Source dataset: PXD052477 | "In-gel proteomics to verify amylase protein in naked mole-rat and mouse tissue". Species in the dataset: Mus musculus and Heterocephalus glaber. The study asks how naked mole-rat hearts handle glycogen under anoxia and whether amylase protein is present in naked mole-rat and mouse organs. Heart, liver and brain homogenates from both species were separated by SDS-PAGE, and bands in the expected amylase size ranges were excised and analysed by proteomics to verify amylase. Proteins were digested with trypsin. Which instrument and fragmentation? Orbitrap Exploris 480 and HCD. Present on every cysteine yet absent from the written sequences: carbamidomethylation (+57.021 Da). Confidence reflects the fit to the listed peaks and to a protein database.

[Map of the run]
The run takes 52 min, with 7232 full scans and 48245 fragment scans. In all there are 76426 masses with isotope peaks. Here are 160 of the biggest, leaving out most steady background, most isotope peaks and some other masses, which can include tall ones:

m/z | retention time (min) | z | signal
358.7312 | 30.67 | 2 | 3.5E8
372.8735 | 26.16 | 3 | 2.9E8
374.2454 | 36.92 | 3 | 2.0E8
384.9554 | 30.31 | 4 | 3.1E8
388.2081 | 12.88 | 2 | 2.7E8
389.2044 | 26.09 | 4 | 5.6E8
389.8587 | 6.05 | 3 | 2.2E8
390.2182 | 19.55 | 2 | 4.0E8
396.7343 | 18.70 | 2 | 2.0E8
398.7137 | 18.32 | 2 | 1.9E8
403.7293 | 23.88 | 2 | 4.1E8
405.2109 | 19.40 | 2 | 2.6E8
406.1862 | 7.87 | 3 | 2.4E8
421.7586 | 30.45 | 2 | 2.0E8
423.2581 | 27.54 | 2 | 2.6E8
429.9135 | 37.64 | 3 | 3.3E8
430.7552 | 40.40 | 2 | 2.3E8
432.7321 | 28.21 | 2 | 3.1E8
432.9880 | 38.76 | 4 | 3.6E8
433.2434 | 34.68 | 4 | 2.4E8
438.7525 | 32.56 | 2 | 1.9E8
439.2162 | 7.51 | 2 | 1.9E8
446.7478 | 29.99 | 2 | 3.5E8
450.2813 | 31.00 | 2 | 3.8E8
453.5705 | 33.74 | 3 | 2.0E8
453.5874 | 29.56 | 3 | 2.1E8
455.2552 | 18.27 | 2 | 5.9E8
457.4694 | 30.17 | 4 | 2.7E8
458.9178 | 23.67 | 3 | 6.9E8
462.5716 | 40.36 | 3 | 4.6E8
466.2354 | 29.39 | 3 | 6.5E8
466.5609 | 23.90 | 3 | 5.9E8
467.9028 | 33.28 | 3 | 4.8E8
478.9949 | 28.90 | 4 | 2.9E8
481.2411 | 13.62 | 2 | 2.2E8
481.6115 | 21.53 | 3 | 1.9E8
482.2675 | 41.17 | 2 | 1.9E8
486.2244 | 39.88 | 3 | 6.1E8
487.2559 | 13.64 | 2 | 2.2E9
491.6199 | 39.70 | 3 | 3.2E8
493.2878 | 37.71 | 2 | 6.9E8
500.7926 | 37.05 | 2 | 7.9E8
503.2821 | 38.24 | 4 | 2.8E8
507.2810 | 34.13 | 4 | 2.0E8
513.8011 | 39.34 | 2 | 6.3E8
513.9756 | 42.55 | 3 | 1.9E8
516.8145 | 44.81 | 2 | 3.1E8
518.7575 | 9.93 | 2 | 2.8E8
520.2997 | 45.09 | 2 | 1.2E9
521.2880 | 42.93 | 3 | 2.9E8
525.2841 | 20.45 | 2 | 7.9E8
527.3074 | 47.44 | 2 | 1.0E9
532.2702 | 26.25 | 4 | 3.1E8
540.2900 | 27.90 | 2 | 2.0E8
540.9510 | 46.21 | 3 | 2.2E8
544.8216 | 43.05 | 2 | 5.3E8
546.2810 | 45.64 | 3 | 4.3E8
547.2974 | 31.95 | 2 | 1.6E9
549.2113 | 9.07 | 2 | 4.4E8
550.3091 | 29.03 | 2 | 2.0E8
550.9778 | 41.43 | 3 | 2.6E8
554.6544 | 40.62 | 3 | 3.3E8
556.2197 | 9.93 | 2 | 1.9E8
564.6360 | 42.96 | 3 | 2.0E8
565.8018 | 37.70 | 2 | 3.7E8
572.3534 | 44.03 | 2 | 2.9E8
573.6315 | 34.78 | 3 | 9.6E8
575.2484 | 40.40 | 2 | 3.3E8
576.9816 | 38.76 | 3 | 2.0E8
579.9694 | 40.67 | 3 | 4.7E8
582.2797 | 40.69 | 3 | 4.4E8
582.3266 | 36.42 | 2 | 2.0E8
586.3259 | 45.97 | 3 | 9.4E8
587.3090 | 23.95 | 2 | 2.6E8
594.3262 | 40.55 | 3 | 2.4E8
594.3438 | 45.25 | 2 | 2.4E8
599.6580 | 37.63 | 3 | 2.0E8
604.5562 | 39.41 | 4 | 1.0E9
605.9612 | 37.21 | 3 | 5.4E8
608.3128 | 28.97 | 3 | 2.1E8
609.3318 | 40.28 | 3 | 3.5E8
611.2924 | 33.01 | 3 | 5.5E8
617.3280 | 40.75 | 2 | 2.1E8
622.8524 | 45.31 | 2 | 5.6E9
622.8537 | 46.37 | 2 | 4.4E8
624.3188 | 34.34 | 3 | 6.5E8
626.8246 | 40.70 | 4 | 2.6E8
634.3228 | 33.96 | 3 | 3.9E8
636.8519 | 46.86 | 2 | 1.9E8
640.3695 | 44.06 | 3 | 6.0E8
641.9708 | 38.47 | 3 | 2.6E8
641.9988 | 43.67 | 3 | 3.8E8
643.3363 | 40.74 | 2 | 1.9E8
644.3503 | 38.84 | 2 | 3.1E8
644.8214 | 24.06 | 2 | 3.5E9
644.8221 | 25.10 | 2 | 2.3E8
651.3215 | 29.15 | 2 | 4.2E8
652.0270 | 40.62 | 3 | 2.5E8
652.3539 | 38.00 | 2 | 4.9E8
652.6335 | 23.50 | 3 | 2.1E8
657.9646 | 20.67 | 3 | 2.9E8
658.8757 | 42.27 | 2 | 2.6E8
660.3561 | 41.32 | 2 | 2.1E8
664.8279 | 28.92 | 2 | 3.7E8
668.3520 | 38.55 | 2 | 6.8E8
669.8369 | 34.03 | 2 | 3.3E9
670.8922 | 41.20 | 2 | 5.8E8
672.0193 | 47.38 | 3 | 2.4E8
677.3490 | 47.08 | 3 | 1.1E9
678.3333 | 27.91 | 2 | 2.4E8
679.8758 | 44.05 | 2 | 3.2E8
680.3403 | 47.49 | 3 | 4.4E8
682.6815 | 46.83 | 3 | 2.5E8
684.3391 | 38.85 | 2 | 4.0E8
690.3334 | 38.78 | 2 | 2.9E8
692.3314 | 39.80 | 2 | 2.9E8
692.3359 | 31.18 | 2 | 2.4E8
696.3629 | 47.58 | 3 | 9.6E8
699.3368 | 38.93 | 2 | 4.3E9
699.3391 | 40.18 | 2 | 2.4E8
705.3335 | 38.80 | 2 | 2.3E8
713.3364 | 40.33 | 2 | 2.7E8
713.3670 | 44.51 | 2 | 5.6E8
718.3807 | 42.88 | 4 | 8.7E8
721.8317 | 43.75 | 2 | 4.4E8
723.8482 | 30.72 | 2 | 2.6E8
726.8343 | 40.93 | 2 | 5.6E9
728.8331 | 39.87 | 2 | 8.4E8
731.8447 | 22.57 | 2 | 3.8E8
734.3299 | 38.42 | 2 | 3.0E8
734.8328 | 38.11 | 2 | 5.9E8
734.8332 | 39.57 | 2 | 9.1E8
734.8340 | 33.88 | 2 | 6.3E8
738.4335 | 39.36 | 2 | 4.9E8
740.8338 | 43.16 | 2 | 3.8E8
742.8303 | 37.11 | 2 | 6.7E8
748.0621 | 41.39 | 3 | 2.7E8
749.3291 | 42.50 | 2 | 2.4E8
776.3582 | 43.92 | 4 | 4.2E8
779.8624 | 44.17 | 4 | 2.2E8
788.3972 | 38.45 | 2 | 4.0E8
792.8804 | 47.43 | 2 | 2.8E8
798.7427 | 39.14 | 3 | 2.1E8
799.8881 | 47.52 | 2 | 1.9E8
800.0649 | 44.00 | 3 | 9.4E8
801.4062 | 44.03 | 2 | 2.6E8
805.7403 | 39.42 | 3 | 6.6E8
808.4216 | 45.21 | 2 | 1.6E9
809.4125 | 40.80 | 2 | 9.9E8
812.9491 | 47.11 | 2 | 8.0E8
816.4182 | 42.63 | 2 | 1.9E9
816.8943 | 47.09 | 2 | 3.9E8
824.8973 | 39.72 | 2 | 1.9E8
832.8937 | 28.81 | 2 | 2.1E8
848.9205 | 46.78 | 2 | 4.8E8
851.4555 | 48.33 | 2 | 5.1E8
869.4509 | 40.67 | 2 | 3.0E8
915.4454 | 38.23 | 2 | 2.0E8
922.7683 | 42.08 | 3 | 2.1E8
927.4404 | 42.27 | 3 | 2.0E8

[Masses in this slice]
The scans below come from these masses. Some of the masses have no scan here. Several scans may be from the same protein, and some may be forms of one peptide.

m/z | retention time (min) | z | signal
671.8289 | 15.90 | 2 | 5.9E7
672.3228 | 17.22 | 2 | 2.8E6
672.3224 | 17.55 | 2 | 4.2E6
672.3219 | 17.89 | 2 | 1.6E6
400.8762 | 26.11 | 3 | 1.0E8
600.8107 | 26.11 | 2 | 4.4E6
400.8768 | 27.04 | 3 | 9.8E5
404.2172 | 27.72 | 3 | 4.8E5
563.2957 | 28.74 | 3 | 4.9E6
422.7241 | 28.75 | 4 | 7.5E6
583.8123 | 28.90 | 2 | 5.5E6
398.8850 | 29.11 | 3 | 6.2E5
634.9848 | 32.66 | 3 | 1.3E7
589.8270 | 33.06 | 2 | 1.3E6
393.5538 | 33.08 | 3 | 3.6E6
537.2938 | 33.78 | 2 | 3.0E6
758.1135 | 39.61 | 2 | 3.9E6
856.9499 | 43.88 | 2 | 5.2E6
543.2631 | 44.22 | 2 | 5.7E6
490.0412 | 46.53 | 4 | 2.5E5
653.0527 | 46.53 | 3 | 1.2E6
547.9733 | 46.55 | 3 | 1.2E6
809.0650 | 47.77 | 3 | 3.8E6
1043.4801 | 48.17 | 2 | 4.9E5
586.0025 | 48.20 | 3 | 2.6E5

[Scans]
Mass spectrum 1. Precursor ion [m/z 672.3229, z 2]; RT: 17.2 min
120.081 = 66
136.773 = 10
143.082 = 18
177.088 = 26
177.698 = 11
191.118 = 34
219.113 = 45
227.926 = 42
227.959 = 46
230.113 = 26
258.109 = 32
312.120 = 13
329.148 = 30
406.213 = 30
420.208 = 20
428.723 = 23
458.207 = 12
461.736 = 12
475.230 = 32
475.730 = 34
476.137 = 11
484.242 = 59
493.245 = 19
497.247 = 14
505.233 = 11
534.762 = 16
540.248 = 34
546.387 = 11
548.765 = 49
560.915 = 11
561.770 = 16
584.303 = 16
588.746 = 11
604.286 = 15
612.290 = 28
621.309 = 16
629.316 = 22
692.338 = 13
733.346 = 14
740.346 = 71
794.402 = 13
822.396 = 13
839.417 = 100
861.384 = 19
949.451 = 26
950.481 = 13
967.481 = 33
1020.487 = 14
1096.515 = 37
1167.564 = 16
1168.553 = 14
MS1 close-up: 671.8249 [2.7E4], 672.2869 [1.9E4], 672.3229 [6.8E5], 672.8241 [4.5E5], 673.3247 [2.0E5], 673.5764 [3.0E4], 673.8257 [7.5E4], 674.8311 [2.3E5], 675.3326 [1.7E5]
Fragment ions:
  177.088 y2 +AS
  505.233 y5 +QQ(deam)A
  604.286 y6 +V
  219.113 b2 +FA
  475.230 b4 +QQ
  612.290 b5 +H
  740.346 b6 +Q
  839.417 b7 +V
  420.208 b7^2
  967.481 b8 +Q
  484.242 b8^2
  1096.515 b9 +Q(deam)
  548.765 b9^2
  1167.564 b10 +A
  230.113 y3-H2O
  458.207 b4-NH3
  822.396 b7-NH3
  949.451 b8-H2O
  475.730 b8-NH3^2
  540.248 b9-NH3^2
  191.118 a2
  143.082 int(AA)
  258.109 int(QQ(deam))
  329.148 int(QQ(deam)A)
  120.081 imm F
Ranked matches: {"FAQQHQVQQ(deam)AAS": "firm, 99%"}

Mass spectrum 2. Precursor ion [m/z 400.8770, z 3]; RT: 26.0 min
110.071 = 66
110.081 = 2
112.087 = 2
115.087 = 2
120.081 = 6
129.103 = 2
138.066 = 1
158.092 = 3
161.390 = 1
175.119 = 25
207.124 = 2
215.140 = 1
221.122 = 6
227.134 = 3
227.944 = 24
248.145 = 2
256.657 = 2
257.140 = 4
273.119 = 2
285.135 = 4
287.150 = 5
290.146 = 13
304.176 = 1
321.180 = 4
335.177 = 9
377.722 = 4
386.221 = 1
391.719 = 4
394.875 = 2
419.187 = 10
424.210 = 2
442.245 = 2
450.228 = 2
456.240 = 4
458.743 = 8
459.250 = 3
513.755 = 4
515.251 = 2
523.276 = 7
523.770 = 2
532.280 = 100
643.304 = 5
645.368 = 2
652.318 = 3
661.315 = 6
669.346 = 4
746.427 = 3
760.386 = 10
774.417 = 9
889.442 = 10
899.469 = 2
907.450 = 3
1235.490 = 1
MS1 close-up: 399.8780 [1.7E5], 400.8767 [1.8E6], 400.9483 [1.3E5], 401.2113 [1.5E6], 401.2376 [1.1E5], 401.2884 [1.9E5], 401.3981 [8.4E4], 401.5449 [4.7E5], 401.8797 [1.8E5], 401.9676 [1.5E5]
Fragment ions:
  175.119 y1 +R
  290.146 y2 +D
  419.187 y3 +E
  661.315 y5 +EL
  760.386 y6 +V
  458.743 y7^2 +R
  285.135 b2 +HF
  221.122 b3^2 +R
  669.346 b5 +VE
  335.177 b5^2
  391.719 b6^2 +L
  456.240 b7^2 +E
  513.755 b8^2 +D
  158.092 y1-NH3
  273.119 y2-NH3
  515.251 y4-NH3
  643.304 y5-H2O
  450.228 y7-NH3^2
  523.770 y8-NH3^2
  424.210 b3-NH3
  523.276 b4-NH3
  652.318 b5-NH3
  257.140 a2
  394.875 precursor-H2O^3
  304.176 int(FR)
  110.071 imm H
  112.087 imm R-NH3
  120.081 imm F
Ranked matches: {"HFRVELEDR": "firm, 99%"}

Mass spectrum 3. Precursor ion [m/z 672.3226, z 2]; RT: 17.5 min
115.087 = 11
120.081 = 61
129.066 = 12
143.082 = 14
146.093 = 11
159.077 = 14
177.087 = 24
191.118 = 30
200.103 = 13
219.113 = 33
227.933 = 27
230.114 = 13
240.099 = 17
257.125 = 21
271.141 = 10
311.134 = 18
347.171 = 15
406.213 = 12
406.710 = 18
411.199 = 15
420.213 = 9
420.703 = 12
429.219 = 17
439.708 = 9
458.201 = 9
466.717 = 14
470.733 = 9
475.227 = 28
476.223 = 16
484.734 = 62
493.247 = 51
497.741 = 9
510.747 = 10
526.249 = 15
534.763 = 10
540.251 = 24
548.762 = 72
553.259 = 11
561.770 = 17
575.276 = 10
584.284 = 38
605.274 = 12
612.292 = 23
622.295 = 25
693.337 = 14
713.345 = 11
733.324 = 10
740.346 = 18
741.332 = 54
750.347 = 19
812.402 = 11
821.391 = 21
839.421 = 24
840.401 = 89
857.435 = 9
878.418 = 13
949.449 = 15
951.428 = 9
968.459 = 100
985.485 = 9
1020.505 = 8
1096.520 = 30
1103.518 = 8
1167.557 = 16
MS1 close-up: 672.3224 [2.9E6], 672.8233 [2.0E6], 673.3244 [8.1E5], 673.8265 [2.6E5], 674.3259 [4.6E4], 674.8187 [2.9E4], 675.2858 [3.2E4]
Same precursor as scan 1 and at about the same time. A modification may sit on another residue here, which would move the fragments between the two sites. Recurring here: that scan's b2, b4, b5, b9, b9^2, b10 and y2.
Fragment ions:
  177.087 y2 +AS
  219.113 b2 +FA
  347.171 b3 +Q
  475.227 b4 +Q
  612.292 b5 +H
  741.332 b6 +Q(deam)
  840.401 b7 +V
  420.703 b7^2
  968.459 b8 +Q
  484.734 b8^2
  1096.520 b9 +Q
  548.762 b9^2
  1167.557 b10 +A
  584.284 b10^2
  159.077 y2-H2O
  230.114 y3-H2O
  458.201 b4-NH3
  951.428 b8-NH3
  476.223 b8-NH3^2
  540.251 b9-NH3^2
  575.276 b10-H2O^2
  191.118 a2
  812.402 a7
  115.087 int(AA-CO)
  143.082 int(AA)
  200.103 int(AQ)
  257.125 int(QQ)
  271.141 int(QAA)
  120.081 imm F
Ranked matches: {"FAQQHQ(deam)VQQAAS": "fair, 80%", "FAQQHQVQ(deam)QAAS": "speculative, 15%"}

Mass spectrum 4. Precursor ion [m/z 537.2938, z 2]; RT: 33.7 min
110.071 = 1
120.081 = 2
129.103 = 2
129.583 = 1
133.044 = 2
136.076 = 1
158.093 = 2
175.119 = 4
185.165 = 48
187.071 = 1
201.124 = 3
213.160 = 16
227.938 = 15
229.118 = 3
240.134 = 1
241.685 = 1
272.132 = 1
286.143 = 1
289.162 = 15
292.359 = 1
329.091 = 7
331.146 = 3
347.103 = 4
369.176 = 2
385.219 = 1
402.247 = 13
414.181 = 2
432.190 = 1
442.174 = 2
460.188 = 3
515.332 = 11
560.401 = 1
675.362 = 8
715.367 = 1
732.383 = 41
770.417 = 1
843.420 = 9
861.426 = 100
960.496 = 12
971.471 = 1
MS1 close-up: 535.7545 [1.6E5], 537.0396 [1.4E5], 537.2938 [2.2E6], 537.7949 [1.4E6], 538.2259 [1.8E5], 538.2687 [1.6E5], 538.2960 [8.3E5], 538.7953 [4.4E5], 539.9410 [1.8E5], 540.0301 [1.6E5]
Fragment ions:
  175.119 y1 +R
  289.162 y3 +GG
  402.247 y4 +I
  515.332 y5 +L
  675.362 y6 +C
  732.383 y7 +G
  861.426 y8 +E
  960.496 y9 +V
  213.160 b2 +LV
  158.093 y1-NH3
  385.219 y4-NH3
  843.420 y8-H2O
  185.165 a2
  187.071 int(EG)
  201.124 int(VE-CO)
  229.118 int(VE)
  286.143 int(VEG)
  329.091 int(EGC-H2O)
  331.146 int(GCL)
  347.103 int(EGC)
  460.188 int(EGCL)
  133.044 imm C(cam)
Ranked matches: {"LVEGCLIGGR": "firm, 99%"}

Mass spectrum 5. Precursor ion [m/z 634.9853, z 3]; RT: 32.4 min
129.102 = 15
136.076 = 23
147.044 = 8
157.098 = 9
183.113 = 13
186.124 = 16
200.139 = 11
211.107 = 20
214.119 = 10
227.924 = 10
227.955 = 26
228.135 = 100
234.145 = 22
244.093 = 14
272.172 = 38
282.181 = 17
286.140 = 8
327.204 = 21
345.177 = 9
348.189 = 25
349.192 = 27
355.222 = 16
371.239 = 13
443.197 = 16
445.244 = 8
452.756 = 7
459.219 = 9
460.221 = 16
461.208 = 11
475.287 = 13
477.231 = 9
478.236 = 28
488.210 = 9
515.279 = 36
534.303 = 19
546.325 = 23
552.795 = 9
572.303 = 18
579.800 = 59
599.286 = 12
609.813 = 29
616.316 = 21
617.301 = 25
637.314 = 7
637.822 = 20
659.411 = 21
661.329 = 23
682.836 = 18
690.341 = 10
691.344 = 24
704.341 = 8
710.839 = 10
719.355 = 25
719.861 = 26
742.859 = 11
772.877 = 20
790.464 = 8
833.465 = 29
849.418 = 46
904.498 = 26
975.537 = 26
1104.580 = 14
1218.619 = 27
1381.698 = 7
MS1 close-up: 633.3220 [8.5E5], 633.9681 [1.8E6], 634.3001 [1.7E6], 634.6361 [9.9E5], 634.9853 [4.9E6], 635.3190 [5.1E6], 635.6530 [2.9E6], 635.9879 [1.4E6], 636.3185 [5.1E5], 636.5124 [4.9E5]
Fragment ions: no ion series assigned
Ranked matches: no confident match

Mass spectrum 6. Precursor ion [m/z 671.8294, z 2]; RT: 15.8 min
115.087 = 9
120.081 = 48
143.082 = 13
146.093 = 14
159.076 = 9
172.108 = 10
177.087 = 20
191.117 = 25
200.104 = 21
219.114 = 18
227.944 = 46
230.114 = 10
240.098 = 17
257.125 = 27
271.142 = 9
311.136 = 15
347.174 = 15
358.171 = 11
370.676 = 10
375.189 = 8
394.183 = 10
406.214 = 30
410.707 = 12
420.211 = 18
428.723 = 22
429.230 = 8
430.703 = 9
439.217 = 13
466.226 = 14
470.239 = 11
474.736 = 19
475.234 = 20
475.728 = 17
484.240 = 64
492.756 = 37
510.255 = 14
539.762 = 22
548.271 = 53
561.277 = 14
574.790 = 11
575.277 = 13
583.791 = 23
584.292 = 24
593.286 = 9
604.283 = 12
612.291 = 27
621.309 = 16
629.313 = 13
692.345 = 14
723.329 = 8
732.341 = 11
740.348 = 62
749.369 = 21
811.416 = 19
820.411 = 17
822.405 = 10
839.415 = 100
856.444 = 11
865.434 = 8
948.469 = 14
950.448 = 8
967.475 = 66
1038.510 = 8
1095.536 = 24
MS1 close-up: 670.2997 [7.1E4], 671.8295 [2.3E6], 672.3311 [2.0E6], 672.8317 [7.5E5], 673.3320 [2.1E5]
Relative to scan 1, the neutral mass is about 0.99 Da lighter. Recurring here: scan 1's b4, b5, b6, b7, b7^2, b8, b8^2 and y2. Shifted by that mass, divided by the ion's charge: that scan's b9 to 1095.536, b9^2 to 548.271.
Fragment ions:
  177.087 y2 +AS
  219.114 b2 +FA
  347.174 b3 +Q
  475.234 b4 +Q
  612.291 b5 +H
  740.348 b6 +Q
  370.676 b6^2
  839.415 b7 +V
  420.211 b7^2
  967.475 b8 +Q
  484.240 b8^2
  1095.536 b9 +Q
  548.271 b9^2
  583.791 b10^2 +A
  159.076 y2-H2O
  230.114 y3-H2O
  358.171 y4-H2O
  723.329 b6-NH3
  950.448 b8-NH3
  475.728 b8-NH3^2
  539.762 b9-NH3^2
  574.790 b10-H2O^2
  575.277 b10-NH3^2
  191.117 a2
  584.292 a5
  115.087 int(AA-CO)
  143.082 int(AA)
  172.108 int(AQ-CO)
  200.104 int(AQ)
  257.125 int(QQ)
  271.142 int(QAA)
  394.183 int(QQH)
  120.081 imm F
Ranked matches: {"FAQQHQVQQAAS": "firm, 99%"}

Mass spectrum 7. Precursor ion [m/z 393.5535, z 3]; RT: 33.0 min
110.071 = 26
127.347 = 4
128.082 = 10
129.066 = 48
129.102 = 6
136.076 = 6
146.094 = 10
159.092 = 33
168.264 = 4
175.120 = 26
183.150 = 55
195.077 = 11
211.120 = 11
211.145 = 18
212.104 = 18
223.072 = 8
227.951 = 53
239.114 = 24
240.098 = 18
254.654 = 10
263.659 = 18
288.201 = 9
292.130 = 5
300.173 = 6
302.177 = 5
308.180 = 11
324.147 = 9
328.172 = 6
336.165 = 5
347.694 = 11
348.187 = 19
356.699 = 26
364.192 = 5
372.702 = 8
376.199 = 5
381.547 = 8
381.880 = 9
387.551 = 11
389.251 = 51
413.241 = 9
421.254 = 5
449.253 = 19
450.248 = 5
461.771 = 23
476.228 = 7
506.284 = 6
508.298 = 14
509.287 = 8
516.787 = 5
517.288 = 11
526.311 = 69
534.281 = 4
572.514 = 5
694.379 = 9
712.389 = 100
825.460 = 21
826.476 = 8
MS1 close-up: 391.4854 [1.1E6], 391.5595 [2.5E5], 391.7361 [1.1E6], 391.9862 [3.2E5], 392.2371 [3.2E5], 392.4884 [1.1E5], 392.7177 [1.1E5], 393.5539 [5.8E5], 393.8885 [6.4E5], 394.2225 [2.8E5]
Fragment ions:
  175.120 y1 +R
  288.201 y2 +L
  389.251 y3 +T
  526.311 y4 +H
  263.659 y4^2
  712.389 y5 +W
  356.699 y5^2
  413.241 y6^2 +I
  461.771 y7^2 +P
  308.180 y7^3
  508.298 y4-H2O
  509.287 y4-NH3
  254.654 y4-H2O^2
  694.379 y5-H2O
  347.694 y5-H2O^2
  348.187 y5-NH3^2
  516.787 y8-H2O^2
  517.288 y8-NH3^2
  239.114 b2-H2O
  240.098 b2-NH3
  336.165 b3-H2O
  449.253 b4-H2O
  387.551 precursor-H2O^3
  183.150 int(PI-CO)
  211.145 int(PI)
  300.173 int(IW)
  324.147 int(WH)
  534.281 int(PIWH)
  110.071 imm H
  159.092 imm W
Ranked matches: {"QQPIWHTLR": "firm, 99%"}

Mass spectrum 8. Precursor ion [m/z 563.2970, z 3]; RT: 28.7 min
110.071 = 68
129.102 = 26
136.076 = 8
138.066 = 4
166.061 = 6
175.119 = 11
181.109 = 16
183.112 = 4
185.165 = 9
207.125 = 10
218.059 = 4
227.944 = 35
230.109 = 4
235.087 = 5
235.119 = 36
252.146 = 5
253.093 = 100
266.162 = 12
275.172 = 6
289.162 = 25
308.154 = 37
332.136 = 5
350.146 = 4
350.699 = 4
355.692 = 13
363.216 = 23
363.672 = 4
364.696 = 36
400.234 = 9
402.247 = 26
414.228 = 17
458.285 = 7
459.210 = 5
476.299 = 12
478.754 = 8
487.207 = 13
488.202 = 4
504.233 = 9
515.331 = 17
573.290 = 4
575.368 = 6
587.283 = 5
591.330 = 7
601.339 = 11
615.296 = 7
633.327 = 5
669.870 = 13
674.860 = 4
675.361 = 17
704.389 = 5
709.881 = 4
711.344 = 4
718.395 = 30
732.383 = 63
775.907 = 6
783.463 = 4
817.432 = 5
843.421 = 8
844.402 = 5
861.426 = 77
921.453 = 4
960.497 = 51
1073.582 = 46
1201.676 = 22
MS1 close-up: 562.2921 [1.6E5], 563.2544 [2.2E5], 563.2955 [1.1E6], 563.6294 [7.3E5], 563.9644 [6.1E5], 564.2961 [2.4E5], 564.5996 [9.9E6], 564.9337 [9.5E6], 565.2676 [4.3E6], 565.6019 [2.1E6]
Compared with scan 4, the neutral mass is about 614.30 Da heavier. The peaks in common include scan 4's y1, y3, y4, y5, y6, y7, y8 and y9.
Fragment ions:
  175.119 y1 +R
  289.162 y3 +GG
  402.247 y4 +I
  515.331 y5 +L
  675.361 y6 +C
  732.383 y7 +G
  861.426 y8 +E
  960.497 y9 +V
  1073.582 y10 +L
  1201.676 y11 +K
  601.339 y11^2
  669.870 y12^2 +H
  718.395 y13^2 +P
  775.907 y14^2 +D
  253.093 b2 +HD
  350.146 b3 +P
  487.207 b4 +H
  615.296 b5 +K
  308.154 b5^2
  364.696 b6^2 +L
  414.228 b7^2 +V
  478.754 b8^2 +E
  587.283 b10^2 +GC
  843.421 y8-H2O
  844.402 y8-NH3
  709.881 y13-NH3^2
  332.136 b3-H2O
  355.692 b6-H2O^2
  459.210 a4
  207.125 int(PH-CO)
  218.059 int(GC)
  235.119 int(PH)
  266.162 int(HK)
  363.216 int(PHK)
  476.299 int(PHKL)
  575.368 int(PHKLV)
  110.071 imm H
Ranked matches: {"HDPHKLVEGCLIGGR": "firm, 99%"}

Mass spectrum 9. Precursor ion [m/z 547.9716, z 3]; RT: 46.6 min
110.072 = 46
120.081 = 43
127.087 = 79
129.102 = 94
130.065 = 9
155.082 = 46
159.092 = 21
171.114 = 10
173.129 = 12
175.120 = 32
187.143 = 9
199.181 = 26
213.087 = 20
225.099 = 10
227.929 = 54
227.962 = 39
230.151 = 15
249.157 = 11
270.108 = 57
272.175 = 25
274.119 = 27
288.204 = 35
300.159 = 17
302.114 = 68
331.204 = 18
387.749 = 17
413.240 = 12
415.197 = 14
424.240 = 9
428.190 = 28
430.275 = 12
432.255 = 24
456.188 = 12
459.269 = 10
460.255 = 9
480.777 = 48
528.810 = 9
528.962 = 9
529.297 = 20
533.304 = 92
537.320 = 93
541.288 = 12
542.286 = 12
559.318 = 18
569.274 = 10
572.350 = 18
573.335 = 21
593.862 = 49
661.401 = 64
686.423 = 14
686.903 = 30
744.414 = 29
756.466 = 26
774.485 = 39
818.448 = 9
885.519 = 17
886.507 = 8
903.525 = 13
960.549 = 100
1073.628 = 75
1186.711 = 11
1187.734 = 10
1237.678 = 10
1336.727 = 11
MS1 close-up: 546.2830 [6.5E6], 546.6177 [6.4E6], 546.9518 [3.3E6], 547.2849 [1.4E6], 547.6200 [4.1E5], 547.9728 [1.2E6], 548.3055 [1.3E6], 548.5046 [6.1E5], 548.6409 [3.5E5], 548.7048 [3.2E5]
Fragment ions:
  175.120 y1 +R
  288.204 y2 +L
  432.255 y4 +SG
  533.304 y5 +T
  661.401 y6 +K
  331.204 y6^2
  774.485 y7 +I
  387.749 y7^2
  903.525 y8 +E
  960.549 y9 +G
  480.777 y9^2
  1073.628 y10 +L
  537.320 y10^2
  1186.711 y11 +I
  593.862 y11^2
  686.903 y12^2 +W
  744.414 y13^2 +D
  528.962 y14^3 +P
  155.082 b2 +GP
  270.108 b3 +D
  456.188 b4 +W
  569.274 b5 +I
  756.466 y7-H2O
  885.519 y8-H2O
  886.507 y8-NH3
  528.810 y10-NH3^2
  127.087 a2
  428.190 a4
  171.114 int(LG)
  213.087 int(PD)
  230.151 int(KT)
  274.119 int(DW-CO)
  302.114 int(DW)
  413.240 int(ILGE)
  415.197 int(DWI)
  159.092 imm W
Ranked matches: {"GPDWILGEIKTSGLR": "firm, 99%"}

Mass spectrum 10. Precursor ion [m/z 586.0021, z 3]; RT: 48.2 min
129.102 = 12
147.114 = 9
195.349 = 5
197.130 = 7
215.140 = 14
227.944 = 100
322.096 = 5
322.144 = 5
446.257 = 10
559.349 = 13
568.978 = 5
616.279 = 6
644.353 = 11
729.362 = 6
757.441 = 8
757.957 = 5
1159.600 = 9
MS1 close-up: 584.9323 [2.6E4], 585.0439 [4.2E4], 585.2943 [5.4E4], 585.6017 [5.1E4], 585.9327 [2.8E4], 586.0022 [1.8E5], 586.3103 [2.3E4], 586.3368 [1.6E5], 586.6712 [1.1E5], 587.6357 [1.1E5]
Fragment ions:
  147.114 y1 +K
  446.257 y4 +GEI
  559.349 y5 +L
  1159.600 y10
  644.353 y11^2 +K
  757.441 y13^2 +LL
  129.102 y1-H2O
  215.140 a2
Ranked matches: {"EILLKGPDW(diox)ILGEIK": "speculative, 35%"}

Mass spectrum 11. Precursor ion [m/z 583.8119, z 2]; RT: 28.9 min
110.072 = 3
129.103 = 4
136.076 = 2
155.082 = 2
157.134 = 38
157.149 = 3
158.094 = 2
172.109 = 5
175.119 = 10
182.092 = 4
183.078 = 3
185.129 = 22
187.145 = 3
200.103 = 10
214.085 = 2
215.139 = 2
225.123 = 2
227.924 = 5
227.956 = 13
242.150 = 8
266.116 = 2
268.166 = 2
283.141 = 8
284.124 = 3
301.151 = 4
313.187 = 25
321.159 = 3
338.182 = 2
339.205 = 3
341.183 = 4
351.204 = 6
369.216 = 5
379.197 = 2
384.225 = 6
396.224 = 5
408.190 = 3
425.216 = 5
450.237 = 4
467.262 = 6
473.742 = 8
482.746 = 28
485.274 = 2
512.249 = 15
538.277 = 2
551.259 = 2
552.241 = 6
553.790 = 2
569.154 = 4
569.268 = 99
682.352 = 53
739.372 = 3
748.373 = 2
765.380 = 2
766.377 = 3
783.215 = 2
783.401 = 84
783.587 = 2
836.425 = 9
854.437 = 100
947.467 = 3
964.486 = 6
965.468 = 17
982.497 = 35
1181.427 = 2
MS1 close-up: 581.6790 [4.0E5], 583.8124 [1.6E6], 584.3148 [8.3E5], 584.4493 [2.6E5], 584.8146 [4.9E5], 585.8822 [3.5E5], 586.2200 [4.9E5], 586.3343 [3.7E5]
Fragment ions:
  175.119 y1 +R
  338.182 y2 +Y
  425.216 y3 +S
  512.249 y4 +S
  569.268 y5 +G
  682.352 y6 +I
  783.401 y7 +T
  854.437 y8 +A
  982.497 y9 +Q
  185.129 b2 +AL
  313.187 b3 +Q
  384.225 b4 +A
  485.274 b5 +T
  158.094 y1-NH3
  321.159 y2-NH3
  408.190 y3-NH3
  551.259 y5-H2O
  552.241 y5-NH3
  766.377 y7-NH3
  836.425 y8-H2O
  964.486 y9-H2O
  965.468 y9-NH3
  482.746 y9-H2O^2
  467.262 b5-H2O
  157.134 a2
  172.109 int(QA-CO)
  187.145 int(TI-CO)
  200.103 int(QA)
  215.139 int(TI)
  242.150 int(LQ)
  283.141 int(QAT-H2O)
  301.151 int(QAT)
  136.076 imm Y
Ranked matches: {"ALQATIGSSYR": "firm, 99%"}

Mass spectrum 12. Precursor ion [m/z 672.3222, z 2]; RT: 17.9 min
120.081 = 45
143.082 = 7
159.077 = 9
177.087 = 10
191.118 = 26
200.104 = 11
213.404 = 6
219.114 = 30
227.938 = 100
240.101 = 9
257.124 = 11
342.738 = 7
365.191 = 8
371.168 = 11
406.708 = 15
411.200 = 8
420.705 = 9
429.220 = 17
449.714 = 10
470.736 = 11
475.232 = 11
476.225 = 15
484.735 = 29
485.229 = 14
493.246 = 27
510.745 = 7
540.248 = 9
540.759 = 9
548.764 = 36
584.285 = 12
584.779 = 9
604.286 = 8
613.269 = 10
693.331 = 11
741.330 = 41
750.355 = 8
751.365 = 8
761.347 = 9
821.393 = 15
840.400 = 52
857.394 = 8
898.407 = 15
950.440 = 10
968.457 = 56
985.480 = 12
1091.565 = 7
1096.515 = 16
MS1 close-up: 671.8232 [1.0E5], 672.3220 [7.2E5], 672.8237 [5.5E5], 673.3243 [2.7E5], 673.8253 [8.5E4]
Fragment ions:
  177.087 y2 +AS
  219.114 b2 +FA
  613.269 b5 +QQ(deam)H
  741.330 b6 +Q
  371.168 b6^2
  840.400 b7 +V
  420.705 b7^2
  968.457 b8 +Q
  484.735 b8^2
  1096.515 b9 +Q
  548.764 b9^2
  584.285 b10^2 +A
  159.077 y2-H2O
  950.440 b8-H2O
  476.225 b8-NH3^2
  540.248 b9-NH3^2
  191.118 a2
  143.082 int(AA)
  200.104 int(AQ)
  257.124 int(QQ)
  365.191 int(HQV)
  120.081 imm F
Ranked matches: {"FAQQ(deam)HQVQQAAS": "tentative, 45%", "FAQ(deam)QHQVQQAAS": "speculative, 35%", "FAQQHQ(deam)VQQAAS": "speculative, 20%"}

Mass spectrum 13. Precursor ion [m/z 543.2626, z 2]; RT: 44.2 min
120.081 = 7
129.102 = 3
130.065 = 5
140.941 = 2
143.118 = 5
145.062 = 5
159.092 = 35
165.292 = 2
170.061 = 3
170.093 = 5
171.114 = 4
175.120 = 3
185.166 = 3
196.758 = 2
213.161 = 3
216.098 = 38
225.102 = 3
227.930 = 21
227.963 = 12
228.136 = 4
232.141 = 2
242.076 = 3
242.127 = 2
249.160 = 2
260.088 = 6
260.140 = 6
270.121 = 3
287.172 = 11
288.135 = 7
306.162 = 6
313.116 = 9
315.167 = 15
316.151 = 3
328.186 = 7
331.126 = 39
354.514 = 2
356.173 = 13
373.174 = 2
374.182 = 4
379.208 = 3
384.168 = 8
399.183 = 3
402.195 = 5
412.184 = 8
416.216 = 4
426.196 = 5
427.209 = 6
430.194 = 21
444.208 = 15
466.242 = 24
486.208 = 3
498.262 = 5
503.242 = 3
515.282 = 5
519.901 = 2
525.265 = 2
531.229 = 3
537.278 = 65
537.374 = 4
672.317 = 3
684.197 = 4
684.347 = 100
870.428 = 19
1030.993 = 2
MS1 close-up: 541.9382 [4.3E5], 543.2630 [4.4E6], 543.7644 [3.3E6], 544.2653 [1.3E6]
Fragment ions:
  175.120 y1 +R
  232.141 y2 +G
  379.208 y3 +F
  466.242 y4 +S
  537.278 y5 +A
  684.347 y6 +F
  870.428 y7 +W
  216.098 b3 +GGT
  260.140 y5-H2O^2
  427.209 y7-NH3^2
  384.168 b4-H2O
  531.229 b5-H2O
  288.135 int(TW)
  120.081 imm F
  159.092 imm W
Ranked matches: {"GGTWFASFGR": "firm, 99%"}

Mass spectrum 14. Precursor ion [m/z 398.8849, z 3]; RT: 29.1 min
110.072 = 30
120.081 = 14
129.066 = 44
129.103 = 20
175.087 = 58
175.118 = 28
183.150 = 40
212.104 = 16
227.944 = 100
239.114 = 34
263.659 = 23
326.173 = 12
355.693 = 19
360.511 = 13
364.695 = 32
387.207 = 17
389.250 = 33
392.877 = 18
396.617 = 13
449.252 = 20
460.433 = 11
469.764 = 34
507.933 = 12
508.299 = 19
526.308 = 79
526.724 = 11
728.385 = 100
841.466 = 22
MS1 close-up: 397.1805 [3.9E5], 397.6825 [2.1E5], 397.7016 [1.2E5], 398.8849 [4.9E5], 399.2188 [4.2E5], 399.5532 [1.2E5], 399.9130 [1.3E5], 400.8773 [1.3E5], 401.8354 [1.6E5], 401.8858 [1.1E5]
Against scan 7, this peptide measures about 15.99 Da heavier. Shared peaks include scan 7's y1, y3, y4 and y4^2. Moved by the same mass, divided by the ion's charge: scan 7's y5 to 728.385, y5^2 to 364.695, y7^2 to 469.764.
Fragment ions:
  175.118 y1 +R
  389.250 y3 +TL
  526.308 y4 +H
  263.659 y4^2
  728.385 y5 +W(ox)
  364.695 y5^2
  841.466 y6 +I
  469.764 y7^2 +P
  508.299 y4-H2O
  355.693 y5-H2O^2
  239.114 b2-H2O
  449.252 b4-H2O
  392.877 precursor-H2O^3
  110.072 imm H
Ranked matches: {"QQPIW(ox)HTLR": "good, 90%"}

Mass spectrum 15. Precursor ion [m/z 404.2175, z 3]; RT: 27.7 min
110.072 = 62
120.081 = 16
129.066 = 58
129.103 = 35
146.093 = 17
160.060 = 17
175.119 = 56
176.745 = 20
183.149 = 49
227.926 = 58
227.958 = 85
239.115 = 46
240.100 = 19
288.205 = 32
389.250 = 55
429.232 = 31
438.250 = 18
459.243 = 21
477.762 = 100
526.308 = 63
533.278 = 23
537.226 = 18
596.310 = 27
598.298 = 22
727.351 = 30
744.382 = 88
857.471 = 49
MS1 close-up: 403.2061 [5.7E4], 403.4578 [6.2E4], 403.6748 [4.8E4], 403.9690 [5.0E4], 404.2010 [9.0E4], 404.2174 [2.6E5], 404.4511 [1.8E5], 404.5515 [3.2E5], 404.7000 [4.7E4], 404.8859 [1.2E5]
Relative to scan 7, the neutral mass is about 31.99 Da heavier. The peaks in common include that scan's y1, y2, y3 and y4. Shifted by that mass, divided by the ion's charge: scan 7's y5 to 744.382, y6^2 to 429.232, y7^2 to 477.762.
Fragment ions:
  175.119 y1 +R
  288.205 y2 +L
  389.250 y3 +T
  526.308 y4 +H
  744.382 y5 +W(diox)
  857.471 y6 +I
  429.232 y6^2
  477.762 y7^2 +P
  727.351 y5-NH3
  533.278 y8-NH3^2
  239.115 b2-H2O
  240.100 b2-NH3
  110.072 imm H
Ranked matches: {"QQPIW(diox)HTLR": "good, 90%"}

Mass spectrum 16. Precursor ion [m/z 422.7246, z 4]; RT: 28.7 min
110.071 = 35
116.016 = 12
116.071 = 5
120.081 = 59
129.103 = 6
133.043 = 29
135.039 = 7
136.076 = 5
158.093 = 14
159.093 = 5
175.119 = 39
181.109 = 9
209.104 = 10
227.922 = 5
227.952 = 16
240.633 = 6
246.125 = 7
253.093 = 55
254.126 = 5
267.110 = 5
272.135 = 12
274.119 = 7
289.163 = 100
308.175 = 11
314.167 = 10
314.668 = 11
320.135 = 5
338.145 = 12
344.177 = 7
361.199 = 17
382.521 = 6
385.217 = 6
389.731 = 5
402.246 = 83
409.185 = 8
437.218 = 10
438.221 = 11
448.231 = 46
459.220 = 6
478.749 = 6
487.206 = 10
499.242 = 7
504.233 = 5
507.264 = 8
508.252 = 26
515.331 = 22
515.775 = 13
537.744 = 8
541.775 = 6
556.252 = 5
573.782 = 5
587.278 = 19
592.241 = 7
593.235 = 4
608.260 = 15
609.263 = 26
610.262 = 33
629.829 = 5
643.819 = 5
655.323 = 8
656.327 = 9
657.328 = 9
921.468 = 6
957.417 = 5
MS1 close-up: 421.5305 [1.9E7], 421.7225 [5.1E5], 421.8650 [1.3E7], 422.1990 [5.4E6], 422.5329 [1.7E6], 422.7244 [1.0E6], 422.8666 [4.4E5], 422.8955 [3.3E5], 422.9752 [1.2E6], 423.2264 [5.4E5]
The same neutral mass as scan 8, at another charge and at about the same time. Recurring here: that scan's b2, b4, b8^2, b10^2, y1, y3, y4 and y5.
Fragment ions:
  175.119 y1 +R
  289.163 y3 +GG
  402.246 y4 +I
  515.331 y5 +L
  253.093 b2 +HD
  487.206 b4 +PH
  478.749 b8^2
  507.264 b9^2 +G
  587.278 b10^2 +C
  643.819 b11^2 +L
  158.093 y1-NH3
  272.135 y3-NH3
  385.217 y4-NH3
  110.071 imm H
  133.043 imm C(cam)
Ranked matches: {"HDPHKLVEGCLIGGR": "firm, 99%"}
Another precursor seems to contribute: VAHEAFCSWR, charge 3, m/z 421.53; its peaks: y2 361.199, b4 437.218, y3 448.231, b5 508.252, y4 608.260, b6 655.323

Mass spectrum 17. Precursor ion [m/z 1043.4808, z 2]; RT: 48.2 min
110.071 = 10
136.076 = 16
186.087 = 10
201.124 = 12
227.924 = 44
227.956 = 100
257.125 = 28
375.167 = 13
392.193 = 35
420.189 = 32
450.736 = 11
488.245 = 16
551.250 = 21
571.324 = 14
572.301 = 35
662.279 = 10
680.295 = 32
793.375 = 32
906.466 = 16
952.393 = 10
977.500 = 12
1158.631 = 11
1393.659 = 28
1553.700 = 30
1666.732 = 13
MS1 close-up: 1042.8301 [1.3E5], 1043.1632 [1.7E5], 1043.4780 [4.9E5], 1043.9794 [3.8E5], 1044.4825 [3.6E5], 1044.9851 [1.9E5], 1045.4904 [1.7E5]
Fragment ions:
  551.250 y5
  680.295 y6 +E
  793.375 y7 +I
  906.466 y8 +L
  977.500 y9 +A
  1393.659 y13
  1553.700 y14 +C
  186.087 b3 +GAG
  257.125 b4 +A
  420.189 b5 +Y
  662.279 y6-H2O
  392.193 a5
  136.076 imm Y
Ranked matches: {"GAGAYICGEETALIESMEGK": "firm, 99%"}

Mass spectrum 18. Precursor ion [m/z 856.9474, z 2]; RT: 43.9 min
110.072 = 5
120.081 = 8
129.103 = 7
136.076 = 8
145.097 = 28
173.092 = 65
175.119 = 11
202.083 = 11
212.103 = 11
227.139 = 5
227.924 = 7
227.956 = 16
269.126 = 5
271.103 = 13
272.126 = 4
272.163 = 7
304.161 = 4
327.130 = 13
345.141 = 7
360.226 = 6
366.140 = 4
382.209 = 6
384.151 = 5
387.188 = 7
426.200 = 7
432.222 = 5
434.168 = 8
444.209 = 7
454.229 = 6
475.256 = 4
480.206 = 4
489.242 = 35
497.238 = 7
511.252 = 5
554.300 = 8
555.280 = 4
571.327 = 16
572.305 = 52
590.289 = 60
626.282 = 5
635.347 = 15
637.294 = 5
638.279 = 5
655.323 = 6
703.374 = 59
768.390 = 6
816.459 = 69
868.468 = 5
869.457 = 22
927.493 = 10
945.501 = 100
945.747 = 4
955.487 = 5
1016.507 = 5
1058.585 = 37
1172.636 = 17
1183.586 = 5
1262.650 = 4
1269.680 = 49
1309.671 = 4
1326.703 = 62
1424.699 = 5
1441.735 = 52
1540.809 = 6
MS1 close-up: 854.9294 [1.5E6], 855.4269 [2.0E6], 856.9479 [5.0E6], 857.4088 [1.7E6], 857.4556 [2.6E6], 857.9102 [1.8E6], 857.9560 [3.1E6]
Fragment ions:
  175.119 y1 +R
  304.161 y2 +E
  432.222 y3 +Q
  489.242 y4 +G
  590.289 y5 +T
  703.374 y6 +L
  816.459 y7 +L
  945.501 y8 +E
  1058.585 y9 +L
  1172.636 y10 +N
  1269.680 y11 +P
  635.347 y11^2
  1326.703 y12 +G
  1441.735 y13 +D
  1540.809 y14 +V
  173.092 b2 +TA
  272.163 b3 +V
  387.188 b4 +D
  444.209 b5 +G
  768.390 b8 +PNL
  927.493 y8-H2O
  1309.671 y12-NH3
  1424.699 y13-NH3
  426.200 b5-H2O
  637.294 b7-H2O
  638.279 b7-NH3
  145.097 a2
  212.103 int(PN)
  269.126 int(GPN)
  272.126 int(VDG)
  382.209 int(GPNL)
  384.151 int(DGPN)
  454.229 int(PNLE)
Ranked matches: {"TAVDGPNLELLTGQER": "firm, 99%"}

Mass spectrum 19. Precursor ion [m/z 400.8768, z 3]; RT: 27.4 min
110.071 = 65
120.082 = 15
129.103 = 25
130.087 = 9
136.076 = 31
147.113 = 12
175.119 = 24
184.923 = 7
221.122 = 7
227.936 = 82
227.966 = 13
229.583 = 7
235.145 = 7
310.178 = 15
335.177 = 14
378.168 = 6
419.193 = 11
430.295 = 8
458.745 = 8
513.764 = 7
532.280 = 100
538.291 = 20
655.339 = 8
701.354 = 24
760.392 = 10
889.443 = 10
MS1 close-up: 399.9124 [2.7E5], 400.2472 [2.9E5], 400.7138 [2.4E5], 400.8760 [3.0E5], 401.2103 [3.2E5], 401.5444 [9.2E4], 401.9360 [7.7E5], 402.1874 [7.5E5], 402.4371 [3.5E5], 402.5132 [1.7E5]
The same precursor as scan 2. Shared peaks include scan 2's b3^2, b5^2, b8^2, y1, y3, y6 and y7^2.
Fragment ions:
  175.119 y1 +R
  419.193 y3 +ED
  532.280 y4 +L
  760.392 y6 +VE
  458.745 y7^2 +R
  221.122 b3^2 +HFR
  335.177 b5^2 +VE
  513.764 b8^2 +LED
  110.071 imm H
  120.082 imm F
Ranked matches: {"HFRVELEDR": "firm, 99%"}

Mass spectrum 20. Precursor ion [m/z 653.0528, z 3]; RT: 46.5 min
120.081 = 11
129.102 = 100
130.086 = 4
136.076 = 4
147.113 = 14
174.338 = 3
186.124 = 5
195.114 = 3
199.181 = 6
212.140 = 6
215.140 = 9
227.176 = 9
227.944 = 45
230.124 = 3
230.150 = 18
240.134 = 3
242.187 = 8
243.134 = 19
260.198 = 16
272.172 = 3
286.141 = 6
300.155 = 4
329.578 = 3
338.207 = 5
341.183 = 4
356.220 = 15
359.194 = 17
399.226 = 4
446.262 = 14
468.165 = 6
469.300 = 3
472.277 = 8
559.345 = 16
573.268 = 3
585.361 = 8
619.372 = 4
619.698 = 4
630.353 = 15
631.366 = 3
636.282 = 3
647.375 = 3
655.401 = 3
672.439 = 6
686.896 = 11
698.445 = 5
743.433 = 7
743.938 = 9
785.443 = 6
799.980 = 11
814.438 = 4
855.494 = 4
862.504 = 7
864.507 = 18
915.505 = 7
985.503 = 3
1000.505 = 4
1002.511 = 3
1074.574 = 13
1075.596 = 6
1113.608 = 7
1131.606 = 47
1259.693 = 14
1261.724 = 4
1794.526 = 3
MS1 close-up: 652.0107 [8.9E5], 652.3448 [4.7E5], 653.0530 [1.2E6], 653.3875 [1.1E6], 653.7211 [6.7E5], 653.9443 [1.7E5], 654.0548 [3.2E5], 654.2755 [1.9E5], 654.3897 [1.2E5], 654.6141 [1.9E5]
Fragment ions:
  147.113 y1 +K
  260.198 y2 +I
  446.262 y4 +GE
  559.345 y5 +L
  862.504 y7 +W(kyn)I
  1074.574 y9 +PD
  1131.606 y10 +G
  1259.693 y11 +K
  630.353 y11^2
  686.896 y12^2 +L
  743.433 y13^2 +L
  799.980 y14^2 +I
  864.507 y15^2 +E
  619.372 y16^3 +K
  230.150 b2 +TK
  359.194 b3 +E
  472.277 b4 +I
  585.361 b5 +L
  698.445 b6 +L
  129.102 y1-H2O
  130.086 y1-NH3
  242.187 y2-H2O
  655.401 y6-NH3
  855.494 y15-H2O^2
  212.140 b2-H2O
  341.183 b3-H2O
  647.375 precursor-NH3^3
  186.124 int(KG)
  199.181 int(IL-CO)
  215.140 int(EI-CO)
  227.176 int(IL)
  243.134 int(EI)
  300.155 int(LGE)
  338.207 int(EIL-H2O)
  356.220 int(EIL)
  469.300 int(EILL)
  743.938 y13^2 iso1
Ranked matches: {"TKEILLKGPDW(kyn)ILGEIK": "good, 90%"}

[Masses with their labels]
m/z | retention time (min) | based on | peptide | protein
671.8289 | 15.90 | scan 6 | FAQQHQVQQAAS | Ndufv1
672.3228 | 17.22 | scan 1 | FAQQHQVQQ(deam)AAS | Ndufv1
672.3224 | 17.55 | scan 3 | FAQQHQ(deam)VQQAAS (site uncertain) | Ndufv1
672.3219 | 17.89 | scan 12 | FAQQ(deam)HQVQQAAS (site uncertain) | Ndufv1
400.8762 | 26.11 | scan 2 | HFRVELEDR | Ndufv1
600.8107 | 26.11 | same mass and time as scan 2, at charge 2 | HFRVELEDR | Ndufv1
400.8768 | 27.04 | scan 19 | HFRVELEDR | Ndufv1
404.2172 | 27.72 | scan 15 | QQPIW(diox)HTLR | Kiaa0513
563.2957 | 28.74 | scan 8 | HDPHKLVEGCLIGGR | Ndufv1
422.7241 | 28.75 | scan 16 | HDPHKLVEGCLIGGR | Ndufv1
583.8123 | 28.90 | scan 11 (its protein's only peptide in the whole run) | ALQATIGSSYR | LAMP1 (rests on one peptide)
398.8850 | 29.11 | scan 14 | QQPIW(ox)HTLR | Kiaa0513
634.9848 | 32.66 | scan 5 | unknown | -
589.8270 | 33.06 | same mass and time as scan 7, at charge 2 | QQPIWHTLR | Kiaa0513
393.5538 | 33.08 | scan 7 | QQPIWHTLR | Kiaa0513
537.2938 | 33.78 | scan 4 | LVEGCLIGGR | Ndufv1
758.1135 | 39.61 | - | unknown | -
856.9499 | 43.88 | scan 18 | TAVDGPNLELLTGQER | Fkbp8
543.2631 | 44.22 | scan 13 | GGTWFASFGR | Ndufv1
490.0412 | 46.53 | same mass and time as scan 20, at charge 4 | TKEILLKGPDW(kyn)ILGEIK | Ndufv1
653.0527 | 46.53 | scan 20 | TKEILLKGPDW(kyn)ILGEIK | Ndufv1
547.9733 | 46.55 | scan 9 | GPDWILGEIKTSGLR | Ndufv1
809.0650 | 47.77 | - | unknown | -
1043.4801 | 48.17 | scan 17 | GAGAYICGEETALIESMEGK | Ndufv1
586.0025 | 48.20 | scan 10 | EILLKGPDW(diox)ILGEIK (only a guess) | Ndufv1, if the peptide is right

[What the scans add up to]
- Scans 1, 2, 3, 4, 6, 8, 9, 12, 13, 16, 17, 19 and 20: 8 peptides of NADH dehydrogenase [ubiquinone] flavoprotein 1, mitochondrial (Ndufv1, G5BTW5, Heterocephalus glaber). These scans cover residues 66-87, 134-148, 201-220, 259-268, 442-450 and 454-465 of its 465 residues. Scan 10 may belong here too.